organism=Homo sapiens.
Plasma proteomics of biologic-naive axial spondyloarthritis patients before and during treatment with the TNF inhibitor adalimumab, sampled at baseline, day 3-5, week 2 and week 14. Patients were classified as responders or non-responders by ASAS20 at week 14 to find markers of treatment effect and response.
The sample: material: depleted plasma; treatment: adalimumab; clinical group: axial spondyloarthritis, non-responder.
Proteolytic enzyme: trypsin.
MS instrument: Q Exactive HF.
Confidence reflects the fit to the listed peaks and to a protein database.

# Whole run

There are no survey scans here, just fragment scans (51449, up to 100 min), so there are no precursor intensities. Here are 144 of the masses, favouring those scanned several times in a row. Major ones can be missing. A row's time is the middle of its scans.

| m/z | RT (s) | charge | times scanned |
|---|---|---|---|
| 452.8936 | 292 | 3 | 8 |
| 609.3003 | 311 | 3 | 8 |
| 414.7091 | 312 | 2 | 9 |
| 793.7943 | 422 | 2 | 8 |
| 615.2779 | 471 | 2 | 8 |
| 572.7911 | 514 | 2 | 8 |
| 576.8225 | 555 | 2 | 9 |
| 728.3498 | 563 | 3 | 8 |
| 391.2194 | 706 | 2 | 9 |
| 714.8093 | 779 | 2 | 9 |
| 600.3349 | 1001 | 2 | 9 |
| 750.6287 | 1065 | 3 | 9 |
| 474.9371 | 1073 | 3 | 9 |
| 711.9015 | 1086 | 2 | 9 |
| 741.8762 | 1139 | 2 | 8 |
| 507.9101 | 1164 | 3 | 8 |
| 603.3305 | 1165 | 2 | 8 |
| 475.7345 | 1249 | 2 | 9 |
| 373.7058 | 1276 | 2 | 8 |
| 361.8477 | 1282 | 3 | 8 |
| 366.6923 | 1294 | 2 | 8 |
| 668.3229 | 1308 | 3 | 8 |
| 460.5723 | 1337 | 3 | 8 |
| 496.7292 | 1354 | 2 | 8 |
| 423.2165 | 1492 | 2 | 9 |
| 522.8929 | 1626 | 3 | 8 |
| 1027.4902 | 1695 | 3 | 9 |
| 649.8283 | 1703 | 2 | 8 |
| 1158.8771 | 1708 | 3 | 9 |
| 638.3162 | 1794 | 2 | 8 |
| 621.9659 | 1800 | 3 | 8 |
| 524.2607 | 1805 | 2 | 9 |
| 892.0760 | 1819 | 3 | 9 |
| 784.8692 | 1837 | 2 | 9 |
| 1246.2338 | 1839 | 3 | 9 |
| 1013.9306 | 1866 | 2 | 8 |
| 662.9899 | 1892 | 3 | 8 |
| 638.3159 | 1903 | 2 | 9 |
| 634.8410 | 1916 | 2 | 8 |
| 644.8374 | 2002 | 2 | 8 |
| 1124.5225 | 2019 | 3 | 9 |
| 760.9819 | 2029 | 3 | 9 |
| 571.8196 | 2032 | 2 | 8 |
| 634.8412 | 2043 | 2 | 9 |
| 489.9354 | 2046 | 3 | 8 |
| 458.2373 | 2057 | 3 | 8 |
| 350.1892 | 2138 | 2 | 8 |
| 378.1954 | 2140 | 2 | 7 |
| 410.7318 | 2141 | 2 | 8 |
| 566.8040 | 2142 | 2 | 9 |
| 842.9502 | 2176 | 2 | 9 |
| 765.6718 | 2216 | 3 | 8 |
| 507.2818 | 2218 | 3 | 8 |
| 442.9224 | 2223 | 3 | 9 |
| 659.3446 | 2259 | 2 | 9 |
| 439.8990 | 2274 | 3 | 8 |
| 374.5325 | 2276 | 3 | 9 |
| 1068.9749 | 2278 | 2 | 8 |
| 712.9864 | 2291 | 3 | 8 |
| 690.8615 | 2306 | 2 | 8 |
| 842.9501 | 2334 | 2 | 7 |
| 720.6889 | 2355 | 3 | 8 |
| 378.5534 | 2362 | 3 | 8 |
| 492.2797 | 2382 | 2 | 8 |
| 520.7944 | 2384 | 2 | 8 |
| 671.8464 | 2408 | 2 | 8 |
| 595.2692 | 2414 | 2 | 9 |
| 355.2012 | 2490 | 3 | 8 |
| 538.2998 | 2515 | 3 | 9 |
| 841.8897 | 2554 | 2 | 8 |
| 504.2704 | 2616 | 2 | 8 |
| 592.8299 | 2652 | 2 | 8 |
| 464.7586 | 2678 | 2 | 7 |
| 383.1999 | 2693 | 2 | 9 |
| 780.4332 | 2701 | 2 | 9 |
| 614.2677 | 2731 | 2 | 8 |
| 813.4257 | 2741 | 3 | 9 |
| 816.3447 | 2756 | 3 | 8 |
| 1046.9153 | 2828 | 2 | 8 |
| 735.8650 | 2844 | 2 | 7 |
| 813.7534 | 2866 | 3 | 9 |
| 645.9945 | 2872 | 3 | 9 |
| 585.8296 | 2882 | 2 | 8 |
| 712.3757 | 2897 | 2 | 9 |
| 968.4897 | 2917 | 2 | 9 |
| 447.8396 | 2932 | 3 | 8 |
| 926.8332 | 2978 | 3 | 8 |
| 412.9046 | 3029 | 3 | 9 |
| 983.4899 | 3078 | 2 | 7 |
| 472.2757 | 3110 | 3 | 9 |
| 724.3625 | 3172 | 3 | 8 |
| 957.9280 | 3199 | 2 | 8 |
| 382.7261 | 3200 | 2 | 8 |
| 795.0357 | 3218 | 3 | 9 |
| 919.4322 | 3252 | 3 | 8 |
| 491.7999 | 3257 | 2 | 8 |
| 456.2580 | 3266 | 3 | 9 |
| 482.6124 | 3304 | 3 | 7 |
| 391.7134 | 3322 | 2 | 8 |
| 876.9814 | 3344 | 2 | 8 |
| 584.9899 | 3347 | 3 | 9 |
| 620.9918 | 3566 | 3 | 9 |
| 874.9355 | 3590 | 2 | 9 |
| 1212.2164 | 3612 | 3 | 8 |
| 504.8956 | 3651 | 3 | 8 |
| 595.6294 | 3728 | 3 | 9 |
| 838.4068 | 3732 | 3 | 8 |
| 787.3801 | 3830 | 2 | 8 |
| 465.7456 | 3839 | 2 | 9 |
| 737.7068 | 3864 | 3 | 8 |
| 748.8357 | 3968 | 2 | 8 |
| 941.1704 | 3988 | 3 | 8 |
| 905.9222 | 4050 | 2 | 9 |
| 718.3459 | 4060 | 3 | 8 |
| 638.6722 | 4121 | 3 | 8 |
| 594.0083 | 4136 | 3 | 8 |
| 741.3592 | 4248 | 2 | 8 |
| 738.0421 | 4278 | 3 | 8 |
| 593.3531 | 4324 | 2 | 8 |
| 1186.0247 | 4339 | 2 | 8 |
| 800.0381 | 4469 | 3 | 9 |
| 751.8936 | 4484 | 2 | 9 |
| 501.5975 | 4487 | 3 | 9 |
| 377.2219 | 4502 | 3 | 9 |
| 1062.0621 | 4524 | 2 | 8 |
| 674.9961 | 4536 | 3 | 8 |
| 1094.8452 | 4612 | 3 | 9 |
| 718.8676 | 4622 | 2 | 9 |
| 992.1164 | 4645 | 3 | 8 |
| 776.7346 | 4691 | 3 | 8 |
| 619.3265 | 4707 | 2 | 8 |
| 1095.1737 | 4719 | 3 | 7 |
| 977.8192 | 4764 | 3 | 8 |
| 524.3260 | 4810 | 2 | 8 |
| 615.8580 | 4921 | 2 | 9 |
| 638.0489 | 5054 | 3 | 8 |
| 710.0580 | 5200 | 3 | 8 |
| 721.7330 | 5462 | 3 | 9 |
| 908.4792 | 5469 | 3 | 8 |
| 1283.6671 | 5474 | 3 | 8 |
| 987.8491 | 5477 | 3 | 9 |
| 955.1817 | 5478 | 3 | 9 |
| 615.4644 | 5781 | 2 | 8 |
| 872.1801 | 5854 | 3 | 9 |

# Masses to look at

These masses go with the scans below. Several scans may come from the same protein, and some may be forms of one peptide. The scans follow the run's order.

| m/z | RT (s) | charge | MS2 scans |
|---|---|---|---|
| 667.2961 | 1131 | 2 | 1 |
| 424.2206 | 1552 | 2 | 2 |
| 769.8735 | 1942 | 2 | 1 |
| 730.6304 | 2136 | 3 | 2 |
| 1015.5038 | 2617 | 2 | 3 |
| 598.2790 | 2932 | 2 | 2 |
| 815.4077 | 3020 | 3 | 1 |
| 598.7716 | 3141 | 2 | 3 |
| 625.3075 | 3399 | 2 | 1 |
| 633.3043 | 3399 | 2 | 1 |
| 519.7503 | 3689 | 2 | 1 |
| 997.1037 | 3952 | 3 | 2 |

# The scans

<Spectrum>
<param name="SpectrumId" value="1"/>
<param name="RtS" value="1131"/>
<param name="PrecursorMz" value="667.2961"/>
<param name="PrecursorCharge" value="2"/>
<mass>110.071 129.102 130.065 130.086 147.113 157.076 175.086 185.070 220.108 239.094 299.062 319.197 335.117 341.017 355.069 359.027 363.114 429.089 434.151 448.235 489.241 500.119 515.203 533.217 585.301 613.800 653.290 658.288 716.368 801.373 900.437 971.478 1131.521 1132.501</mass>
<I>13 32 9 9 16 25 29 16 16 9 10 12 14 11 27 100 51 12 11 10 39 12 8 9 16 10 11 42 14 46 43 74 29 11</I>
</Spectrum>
Marked peaks: 147.113 is y1 +K, 319.197 is y3 +AT, 448.235 is y4 +E, 585.301 is y5 +H, 801.373 is y7 +SE, 900.437 is y8 +V, 971.478 is y9 +A, 1131.521 is y10 +C[+57.0215], 363.114 is b2 +W[+15.9949]C[+57.0215], 434.151 is b3 +A, 533.217 is b4 +V, 129.102 is y1-H2O, 130.086 is y1-NH3, 515.203 is b4-H2O, 175.086 is a1, 335.117 is a2, 658.288 is precursor-H2O++, 110.071 is immonium H
Top candidate: W[+15.9949]C[+57.0215]AVSEHEATK
Probability: 0.90

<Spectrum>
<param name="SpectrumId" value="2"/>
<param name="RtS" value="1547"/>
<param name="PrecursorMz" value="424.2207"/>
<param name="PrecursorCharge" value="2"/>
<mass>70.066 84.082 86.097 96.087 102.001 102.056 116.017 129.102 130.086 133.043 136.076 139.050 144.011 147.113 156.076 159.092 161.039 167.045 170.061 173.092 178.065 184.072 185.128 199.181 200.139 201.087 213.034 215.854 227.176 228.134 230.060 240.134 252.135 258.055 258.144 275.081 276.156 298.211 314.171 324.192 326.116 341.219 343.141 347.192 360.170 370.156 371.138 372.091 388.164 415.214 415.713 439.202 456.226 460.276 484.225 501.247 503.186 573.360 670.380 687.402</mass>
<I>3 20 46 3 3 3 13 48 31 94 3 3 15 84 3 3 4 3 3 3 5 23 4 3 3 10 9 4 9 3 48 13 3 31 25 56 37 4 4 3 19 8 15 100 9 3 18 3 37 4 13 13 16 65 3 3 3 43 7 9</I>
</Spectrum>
Marked peaks: 147.113 is y1 +K, 276.156 is y2 +E, 347.192 is y3 +A, 460.276 is y4 +L, 573.360 is y5 +L, 687.402 is y6 +N, 275.081 is b2 +C[+57.0215]N, 388.164 is b3 +L, 501.247 is b4 +L, 129.102 is y1-H2O, 130.086 is y1-NH3, 258.144 is y2-H2O, 670.380 is y6-NH3, 258.055 is b2-NH3, 370.156 is b3-H2O, 371.138 is b3-NH3, 484.225 is b4-NH3, 133.043 is a1, 360.170 is a3, 415.214 is precursor-H2O++, 173.092 is AE-CO internal, 185.128 is LA internal, 199.181 is LL-CO internal, 200.139 is NL-CO internal, 201.087 is AE internal, 227.176 is LL internal, 228.134 is NL internal, 298.211 is LLA internal, 314.171 is LAE internal, 341.219 is NLL internal, 84.082 is immonium K-NH3, 86.097 is immonium L/I, 102.056 is immonium E
Top candidate: C[+57.0215]NLLAEK
Probability: 0.99

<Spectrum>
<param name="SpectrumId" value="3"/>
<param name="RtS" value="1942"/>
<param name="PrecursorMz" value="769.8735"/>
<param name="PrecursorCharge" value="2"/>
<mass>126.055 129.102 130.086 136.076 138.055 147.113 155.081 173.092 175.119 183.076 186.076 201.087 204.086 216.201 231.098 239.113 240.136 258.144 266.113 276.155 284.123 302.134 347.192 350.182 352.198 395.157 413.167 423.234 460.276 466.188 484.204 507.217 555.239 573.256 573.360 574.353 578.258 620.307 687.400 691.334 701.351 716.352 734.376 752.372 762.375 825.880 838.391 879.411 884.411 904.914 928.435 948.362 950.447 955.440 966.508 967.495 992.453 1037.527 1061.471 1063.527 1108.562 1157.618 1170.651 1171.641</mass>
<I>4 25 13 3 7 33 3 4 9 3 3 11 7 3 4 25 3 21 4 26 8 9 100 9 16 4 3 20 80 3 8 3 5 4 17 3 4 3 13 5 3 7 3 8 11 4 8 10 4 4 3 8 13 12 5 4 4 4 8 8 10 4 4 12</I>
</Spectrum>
Relative to scan 2, this peptide measures about 691.31 Da heavier. Shared peaks include scan 2's y1, y2, y3, y4, y5 and y6.
Marked peaks: 147.113 is y1 +K, 276.155 is y2 +E, 347.192 is y3 +A, 460.276 is y4 +L, 573.360 is y5 +L, 687.400 is y6 +N, 838.391 is y7 +C[+47.9847], 1037.527 is y9 +AK, 1108.562 is y10 +A, 201.087 is b2 +EA, 302.134 is b3 +T, 573.256 is b6 +EAA, 701.351 is b7 +K, 129.102 is y1-H2O, 130.086 is y1-NH3, 258.144 is y2-H2O, 183.076 is b2-H2O, 284.123 is b3-H2O, 413.167 is b4-H2O, 484.204 is b5-H2O, 555.239 is b6-H2O, 173.092 is a2, 231.098 is TE internal
Top candidate: EATEAAKC[+47.9847]NLLAEK
Probability: 0.90

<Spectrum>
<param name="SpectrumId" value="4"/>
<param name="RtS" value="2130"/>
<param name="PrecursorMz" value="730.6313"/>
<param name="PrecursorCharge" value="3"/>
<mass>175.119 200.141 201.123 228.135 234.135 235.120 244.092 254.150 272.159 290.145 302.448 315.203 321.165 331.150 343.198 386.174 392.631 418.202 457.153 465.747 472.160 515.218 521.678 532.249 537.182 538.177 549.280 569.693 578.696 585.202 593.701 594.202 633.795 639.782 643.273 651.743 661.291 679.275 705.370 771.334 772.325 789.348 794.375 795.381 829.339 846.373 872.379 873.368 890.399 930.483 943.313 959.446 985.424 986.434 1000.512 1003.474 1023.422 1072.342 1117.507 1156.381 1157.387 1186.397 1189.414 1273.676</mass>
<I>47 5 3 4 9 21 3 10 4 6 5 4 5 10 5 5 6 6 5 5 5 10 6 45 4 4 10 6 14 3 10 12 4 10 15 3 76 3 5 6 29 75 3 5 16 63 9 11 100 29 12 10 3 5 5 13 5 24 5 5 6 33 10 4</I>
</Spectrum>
Marked peaks: no ion series assigned
Top candidate: no peptide assigned

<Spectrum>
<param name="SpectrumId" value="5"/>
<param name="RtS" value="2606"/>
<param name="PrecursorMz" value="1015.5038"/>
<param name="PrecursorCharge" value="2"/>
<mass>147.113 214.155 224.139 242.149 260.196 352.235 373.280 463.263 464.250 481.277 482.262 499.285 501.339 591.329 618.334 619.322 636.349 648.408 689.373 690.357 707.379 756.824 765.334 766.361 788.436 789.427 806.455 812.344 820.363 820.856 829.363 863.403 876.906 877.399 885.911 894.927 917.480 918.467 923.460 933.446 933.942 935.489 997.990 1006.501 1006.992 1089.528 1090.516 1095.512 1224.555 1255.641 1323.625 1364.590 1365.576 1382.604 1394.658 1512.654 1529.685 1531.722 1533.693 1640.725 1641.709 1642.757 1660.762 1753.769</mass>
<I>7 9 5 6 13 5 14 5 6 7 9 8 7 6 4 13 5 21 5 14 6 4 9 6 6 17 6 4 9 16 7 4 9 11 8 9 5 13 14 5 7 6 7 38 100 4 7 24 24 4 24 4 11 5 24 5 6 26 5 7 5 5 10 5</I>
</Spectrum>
Marked peaks: 147.113 is y1 +K, 260.196 is y2 +L, 373.280 is y3 +L, 501.339 is y4 +Q, 648.408 is y5 +F, 923.460 is y7 +C[+57.0215]D, 1095.512 is y9 +GD, 1224.555 is y10 +E, 1323.625 is y11 +V, 1394.658 is y12 +A, 1531.722 is y13 +H, 766.361 is y13++, 1660.762 is y14 +E, 894.927 is y15++ +K, 242.149 is b2 +QL, 499.285 is b4 +KE, 636.349 is b5 +H, 707.379 is b6 +A, 806.455 is b7 +V, 935.489 is b8 +E, 1382.604 is b12, 1529.685 is b13 +F, 765.334 is b13++, 829.363 is b14++ +Q, 885.911 is b15++ +L, 1642.757 is y14-H2O, 224.139 is b2-H2O, 352.235 is b3-H2O, 481.277 is b4-H2O, 482.262 is b4-NH3, 618.334 is b5-H2O, 619.322 is b5-NH3, 689.373 is b6-H2O, 690.357 is b6-NH3, 788.436 is b7-H2O, 789.427 is b7-NH3, 917.480 is b8-H2O, 918.467 is b8-NH3, 1089.528 is b10-H2O, 1090.516 is b10-NH3, 1364.590 is b12-H2O, 1365.576 is b12-NH3, 1512.654 is b13-NH3, 756.824 is b13-NH3++, 820.363 is b14-H2O++, 820.856 is b14-NH3++, 1753.769 is b15-NH3, 876.906 is b15-H2O++, 877.399 is b15-NH3++, 933.446 is b16-H2O++, 933.942 is b16-NH3++, 214.155 is a2, 1006.501 is precursor-H2O++, 1006.992 is precursor-NH3++
Top candidate: QLKEHAVEGDC[+57.0215]DFQLLK
Probability: 0.99

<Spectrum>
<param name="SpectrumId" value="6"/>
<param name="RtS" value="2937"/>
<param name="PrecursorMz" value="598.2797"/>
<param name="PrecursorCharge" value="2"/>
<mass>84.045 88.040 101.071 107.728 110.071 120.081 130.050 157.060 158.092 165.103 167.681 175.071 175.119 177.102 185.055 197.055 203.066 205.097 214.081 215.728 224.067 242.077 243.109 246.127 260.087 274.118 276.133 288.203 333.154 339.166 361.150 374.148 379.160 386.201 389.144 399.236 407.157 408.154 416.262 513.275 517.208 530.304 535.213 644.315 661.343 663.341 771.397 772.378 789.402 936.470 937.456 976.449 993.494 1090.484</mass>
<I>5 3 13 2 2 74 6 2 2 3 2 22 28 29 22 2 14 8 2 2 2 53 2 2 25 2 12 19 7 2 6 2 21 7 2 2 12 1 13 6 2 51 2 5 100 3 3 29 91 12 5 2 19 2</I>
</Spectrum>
Marked peaks: 175.119 is y1 +R, 288.203 is y2 +L, 416.262 is y3 +Q, 530.304 is y4 +N, 661.343 is y5 +M, 789.402 is y6 +Q, 936.470 is y7 +F, 993.494 is y8 +G, 203.066 is b2 +DS, 260.087 is b3 +G, 407.157 is b4 +F, 535.213 is b5 +Q, 158.092 is y1-NH3, 399.236 is y3-NH3, 513.275 is y4-NH3, 644.315 is y5-NH3, 772.378 is y6-NH3, 185.055 is b2-H2O, 242.077 is b3-H2O, 389.144 is b4-H2O, 517.208 is b5-H2O, 88.040 is a1, 175.071 is a2, 379.160 is a4, 177.102 is GF-CO internal, 205.097 is GF internal, 243.109 is NQ internal, 276.133 is FQ internal, 333.154 is GFQ internal, 374.148 is QMN internal, 84.045 is immonium Q-NH3, 101.071 is immonium Q, 120.081 is immonium F
Top candidate: DSGFQMNQLR
Probability: 0.99

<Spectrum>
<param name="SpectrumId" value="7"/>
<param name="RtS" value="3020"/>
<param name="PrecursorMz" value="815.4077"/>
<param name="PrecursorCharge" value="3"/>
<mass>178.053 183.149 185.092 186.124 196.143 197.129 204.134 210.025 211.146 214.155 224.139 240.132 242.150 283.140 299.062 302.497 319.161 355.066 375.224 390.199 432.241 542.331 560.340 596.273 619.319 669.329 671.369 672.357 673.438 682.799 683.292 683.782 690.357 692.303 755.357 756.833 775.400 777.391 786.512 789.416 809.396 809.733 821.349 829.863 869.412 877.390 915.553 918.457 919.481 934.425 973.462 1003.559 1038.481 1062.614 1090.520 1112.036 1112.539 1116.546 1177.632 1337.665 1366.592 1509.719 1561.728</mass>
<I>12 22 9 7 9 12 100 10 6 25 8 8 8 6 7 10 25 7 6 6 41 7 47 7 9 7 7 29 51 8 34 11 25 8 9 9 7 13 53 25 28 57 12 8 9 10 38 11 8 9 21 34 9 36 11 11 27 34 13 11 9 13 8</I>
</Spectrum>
Compared with scan 5, this peptide measures about 414.21 Da heavier. Shared peaks include that scan's b2. Shifted by that mass, divided by the ion's charge: scan 5's y4 to 915.553 (y8 here), y5 to 1062.614 (y9 here), y7 to 1337.665 (y11 here), y9 to 1509.719 (y13 here), y13++ to 973.462 (y17++ here).
Marked peaks: 204.134 is y2 +GK, 319.161 is y3 +D, 432.241 is y4 +L, 560.340 is y5 +K, 786.512 is y7 +LL, 915.553 is y8 +Q[+0.9840], 1062.614 is y9 +F, 1177.632 is y10 +D, 1337.665 is y11 +C[+57.0215], 1509.719 is y13 +GD, 755.357 is y13++, 869.412 is y15++ +VE, 973.462 is y17++ +HA, 242.150 is b2 +QL, 829.863 is b14++, 186.124 is y2-H2O, 542.331 is y5-H2O, 224.139 is b2-H2O, 619.319 is b5-NH3, 690.357 is b6-NH3, 789.416 is b7-NH3, 918.457 is b8-NH3, 1090.520 is b10-NH3, 682.799 is b12-H2O++, 683.292 is b12-NH3++, 756.833 is b13-NH3++, 821.349 is b14-NH3++, 877.390 is b15-H2O++, 934.425 is b16-NH3++, 1112.036 is b19-H2O++, 1112.539 is b19-NH3++, 214.155 is a2, 809.396 is precursor-H2O+++, 809.733 is precursor-NH3+++, 390.199 is FQ[+0.9840]L internal
Top candidate: QLKEHAVEGDC[+57.0215]DFQ[+0.9840]LLKLDGK
Probability: 0.98

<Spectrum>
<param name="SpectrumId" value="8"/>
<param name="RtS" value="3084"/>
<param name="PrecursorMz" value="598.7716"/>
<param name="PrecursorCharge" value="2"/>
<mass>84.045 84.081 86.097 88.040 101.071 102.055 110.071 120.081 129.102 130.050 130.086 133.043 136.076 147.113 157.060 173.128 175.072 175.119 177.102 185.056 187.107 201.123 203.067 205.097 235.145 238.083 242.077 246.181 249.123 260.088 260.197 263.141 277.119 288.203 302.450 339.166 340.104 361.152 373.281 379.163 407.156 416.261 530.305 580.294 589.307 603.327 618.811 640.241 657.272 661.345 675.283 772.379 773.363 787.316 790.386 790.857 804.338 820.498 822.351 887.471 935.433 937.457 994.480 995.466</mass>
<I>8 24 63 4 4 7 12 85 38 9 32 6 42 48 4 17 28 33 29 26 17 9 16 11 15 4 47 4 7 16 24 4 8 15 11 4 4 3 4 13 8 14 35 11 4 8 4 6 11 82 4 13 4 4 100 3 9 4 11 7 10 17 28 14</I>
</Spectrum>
Against scan 6, this peptide measures about 0.98 Da heavier. Shared peaks include scan 6's b2, b3, b4, y1, y2, y3, y4 and y5. Shifted by that mass: that scan's y6 to 790.386, y7 to 937.457, y8 to 994.480.
Marked peaks: 175.119 is y1 +R, 288.203 is y2 +L, 416.261 is y3 +Q, 530.305 is y4 +N, 661.345 is y5 +M, 790.386 is y6 +Q[+0.9840], 937.457 is y7 +F, 994.480 is y8 +G, 203.067 is b2 +DS, 260.088 is b3 +G, 407.156 is b4 +F, 773.363 is y6-NH3, 185.056 is b2-H2O, 242.077 is b3-H2O, 88.040 is a1, 175.072 is a2, 379.163 is a4, 177.102 is GF-CO internal, 205.097 is GF internal, 249.123 is FQ[+0.9840]-CO internal, 277.119 is FQ[+0.9840] internal, 84.045 is immonium Q-NH3, 86.097 is immonium L/I, 101.071 is immonium Q, 120.081 is immonium F
Top candidate: DSGFQ[+0.9840]MNQLR
Probability: 0.99

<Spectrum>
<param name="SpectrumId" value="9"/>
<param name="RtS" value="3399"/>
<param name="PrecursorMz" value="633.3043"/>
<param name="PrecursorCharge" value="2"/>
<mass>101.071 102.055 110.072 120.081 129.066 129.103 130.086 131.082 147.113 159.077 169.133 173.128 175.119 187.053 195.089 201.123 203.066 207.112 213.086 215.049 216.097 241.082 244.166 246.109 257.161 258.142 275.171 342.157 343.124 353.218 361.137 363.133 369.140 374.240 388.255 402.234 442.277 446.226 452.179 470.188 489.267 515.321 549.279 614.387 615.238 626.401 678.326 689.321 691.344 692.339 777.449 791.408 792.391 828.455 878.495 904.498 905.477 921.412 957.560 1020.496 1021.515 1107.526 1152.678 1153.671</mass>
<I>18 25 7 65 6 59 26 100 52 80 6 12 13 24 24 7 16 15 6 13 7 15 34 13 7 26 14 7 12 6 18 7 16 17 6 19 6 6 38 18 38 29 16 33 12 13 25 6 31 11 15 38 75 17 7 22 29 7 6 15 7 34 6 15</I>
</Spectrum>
Marked peaks: 147.113 is y1 +K, 374.240 is y3 +NL, 489.267 is y4 +D, 691.344 is y5 +W[+15.9949], 792.391 is y6 +T, 905.477 is y7 +L, 1020.496 is y8 +D, 1107.526 is y9 +S, 159.077 is b2 +SA, 246.109 is b3 +S, 361.137 is b4 +D, 129.103 is y1-H2O, 130.086 is y1-NH3, 343.124 is b4-H2O, 131.082 is a2
Top candidate: SASDLTW[+15.9949]DNLK
Probability: 0.90

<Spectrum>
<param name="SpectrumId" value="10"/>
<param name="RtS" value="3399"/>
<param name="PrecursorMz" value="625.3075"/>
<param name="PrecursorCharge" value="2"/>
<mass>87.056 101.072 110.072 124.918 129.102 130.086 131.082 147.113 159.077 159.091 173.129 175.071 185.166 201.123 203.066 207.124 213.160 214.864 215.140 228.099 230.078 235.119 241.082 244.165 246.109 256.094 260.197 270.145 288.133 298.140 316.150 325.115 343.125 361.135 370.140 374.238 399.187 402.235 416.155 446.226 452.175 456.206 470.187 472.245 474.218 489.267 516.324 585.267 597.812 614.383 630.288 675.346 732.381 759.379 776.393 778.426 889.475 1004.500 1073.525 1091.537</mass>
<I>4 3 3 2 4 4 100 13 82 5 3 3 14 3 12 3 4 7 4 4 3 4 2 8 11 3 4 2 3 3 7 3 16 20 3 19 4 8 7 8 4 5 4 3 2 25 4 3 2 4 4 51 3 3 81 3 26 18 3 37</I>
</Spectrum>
Compared with scan 9, the neutral mass is about 15.99 Da lighter. Shared peaks include scan 9's b2, b3, b4, y1, y3 and y4. Moved by the same mass: that scan's y5 to 675.346, y6 to 776.393, y7 to 889.475, y8 to 1004.500, y9 to 1091.537.
Marked peaks: 147.113 is y1 +K, 260.197 is y2 +L, 374.238 is y3 +N, 489.267 is y4 +D, 675.346 is y5 +W, 776.393 is y6 +T, 889.475 is y7 +L, 1004.500 is y8 +D, 1091.537 is y9 +S, 159.077 is b2 +SA, 246.109 is b3 +S, 361.135 is b4 +D, 474.218 is b5 +L, 129.102 is y1-H2O, 130.086 is y1-NH3, 472.245 is y4-NH3, 1073.525 is y9-H2O, 228.099 is b3-H2O, 343.125 is b4-H2O, 456.206 is b5-H2O, 131.082 is a2, 446.226 is a5, 175.071 is SD-CO internal, 203.066 is SD internal, 215.140 is LT internal, 230.078 is DN internal, 288.133 is TW internal, 298.140 is SDL-H2O internal, 316.150 is SDL internal, 416.155 is WDN internal, 87.056 is immonium N, 159.091 is immonium W
Top candidate: SASDLTWDNLK
Probability: 0.99

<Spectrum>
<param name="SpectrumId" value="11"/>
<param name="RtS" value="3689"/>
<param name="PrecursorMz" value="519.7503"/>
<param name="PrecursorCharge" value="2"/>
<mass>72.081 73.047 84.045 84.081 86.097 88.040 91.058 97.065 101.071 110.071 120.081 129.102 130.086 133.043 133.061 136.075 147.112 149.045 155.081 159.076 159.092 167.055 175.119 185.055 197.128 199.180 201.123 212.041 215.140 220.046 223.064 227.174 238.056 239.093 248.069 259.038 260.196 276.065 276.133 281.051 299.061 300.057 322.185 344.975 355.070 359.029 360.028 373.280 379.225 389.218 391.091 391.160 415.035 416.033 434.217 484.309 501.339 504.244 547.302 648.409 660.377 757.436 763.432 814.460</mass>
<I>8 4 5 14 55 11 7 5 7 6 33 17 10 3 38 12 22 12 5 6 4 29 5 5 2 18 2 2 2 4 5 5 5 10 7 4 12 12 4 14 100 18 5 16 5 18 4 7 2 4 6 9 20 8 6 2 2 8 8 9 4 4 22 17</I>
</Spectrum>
Relative to scan 5, this peptide measures about 991.51 Da lighter. Recurring here: scan 5's y1, y2, y3, y4 and y5. Moved by the same mass: scan 5's b12 to 391.091 (b3 here).
Marked peaks: 147.112 is y1 +K, 260.196 is y2 +L, 373.280 is y3 +L, 501.339 is y4 +Q, 648.409 is y5 +F, 763.432 is y6 +D, 276.065 is b2 +DC[+57.0215], 391.091 is b3 +D, 129.102 is y1-H2O, 130.086 is y1-NH3, 484.309 is y4-NH3, 88.040 is a1, 248.069 is a2, 389.218 is FQL internal, 391.160 is DFQ internal, 504.244 is DFQL internal, 84.045 is immonium Q-NH3, 84.081 is immonium K-NH3, 86.097 is immonium L/I, 101.071 is immonium Q, 120.081 is immonium F, 133.043 is immonium C(cam)
Top candidate: DC[+57.0215]DFQLLK
Probability: 0.99

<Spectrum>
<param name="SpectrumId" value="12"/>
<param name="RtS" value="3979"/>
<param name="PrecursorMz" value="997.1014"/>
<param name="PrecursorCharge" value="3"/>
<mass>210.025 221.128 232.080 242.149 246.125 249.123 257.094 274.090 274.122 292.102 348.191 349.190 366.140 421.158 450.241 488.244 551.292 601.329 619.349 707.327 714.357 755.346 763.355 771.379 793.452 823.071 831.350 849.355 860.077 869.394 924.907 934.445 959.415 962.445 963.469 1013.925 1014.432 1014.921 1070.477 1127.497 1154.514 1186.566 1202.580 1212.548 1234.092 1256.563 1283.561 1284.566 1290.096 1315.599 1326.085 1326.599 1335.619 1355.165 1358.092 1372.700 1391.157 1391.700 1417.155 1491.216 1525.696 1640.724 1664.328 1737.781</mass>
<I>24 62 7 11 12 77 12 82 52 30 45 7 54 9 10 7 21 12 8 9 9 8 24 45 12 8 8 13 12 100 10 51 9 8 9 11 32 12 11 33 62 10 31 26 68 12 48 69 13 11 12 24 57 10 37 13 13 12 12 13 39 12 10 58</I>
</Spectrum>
Marked peaks: 450.241 is y4, 551.292 is y5 +T, 714.357 is y6 +Y, 771.379 is y7 +G, 934.445 is y8 +Y, 1154.514 is y10 +GY, 1283.561 is y11 +E, 1525.696 is y13 +NK, 763.355 is y13++, 1640.724 is y14 +N[+0.9840], 1737.781 is y15 +P, 869.394 is y15++, 1013.925 is y17++ +C[+57.0215]E, 1070.477 is y18++ +L, 1127.497 is y19++ +N, 1212.548 is y21++ +GL, 1284.566 is y23++ +GS, 1358.092 is y24++ +M[+15.9949], 274.122 is b2 +LC[+57.0215], 421.158 is b3 +M[+15.9949], 849.355 is b8, 962.445 is b9 +L, 924.907 is y16-H2O++, 1326.085 is y24-CH4SO++, 831.350 is b8-H2O, 246.125 is a2, 1014.432 is y17++ iso1
Top candidate: LC[+57.0215]M[+15.9949]GSGLNLC[+57.0215]EPN[+0.9840]NKEGYYGYTGAFR as its M+1 isotope
Probability: 0.90

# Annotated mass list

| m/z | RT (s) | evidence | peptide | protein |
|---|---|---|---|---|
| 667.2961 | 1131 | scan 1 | W[+15.9949]C[+57.0215]AVSEHEATK | TF |
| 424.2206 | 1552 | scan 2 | C[+57.0215]NLLAEK | AHSG |
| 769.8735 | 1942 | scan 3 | EATEAAKC[+47.9847]NLLAEK | AHSG |
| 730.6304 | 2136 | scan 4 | unknown | - |
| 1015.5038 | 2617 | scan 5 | QLKEHAVEGDC[+57.0215]DFQLLK | AHSG |
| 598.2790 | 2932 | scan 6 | DSGFQMNQLR | TF |
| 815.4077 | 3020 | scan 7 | QLKEHAVEGDC[+57.0215]DFQ[+0.9840]LLKLDGK | AHSG |
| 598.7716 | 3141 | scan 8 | DSGFQ[+0.9840]MNQLR | TF |
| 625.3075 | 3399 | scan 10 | SASDLTWDNLK | TF |
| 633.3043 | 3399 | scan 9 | SASDLTW[+15.9949]DNLK | TF |
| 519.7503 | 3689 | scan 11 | DC[+57.0215]DFQLLK | AHSG |
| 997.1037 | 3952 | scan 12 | LC[+57.0215]M[+15.9949]GSGLNLC[+57.0215]EPN[+0.9840]NKEGYYGYTGAFR as its M+1 isotope | TF |

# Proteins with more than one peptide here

- Scans 1, 6, 8, 9, 10 and 12: 4 peptides of Serotransferrin (TF, P02787). These scans cover residues 27-37, 123-132, 454-464 and 516-541 of its 698 residues.
- Scans 2, 3, 5, 7 and 11: 5 peptides of Alpha-2-HS-glycoprotein (AHSG, P02765). These scans cover residues 104-124 and 212-225 of its 367 residues.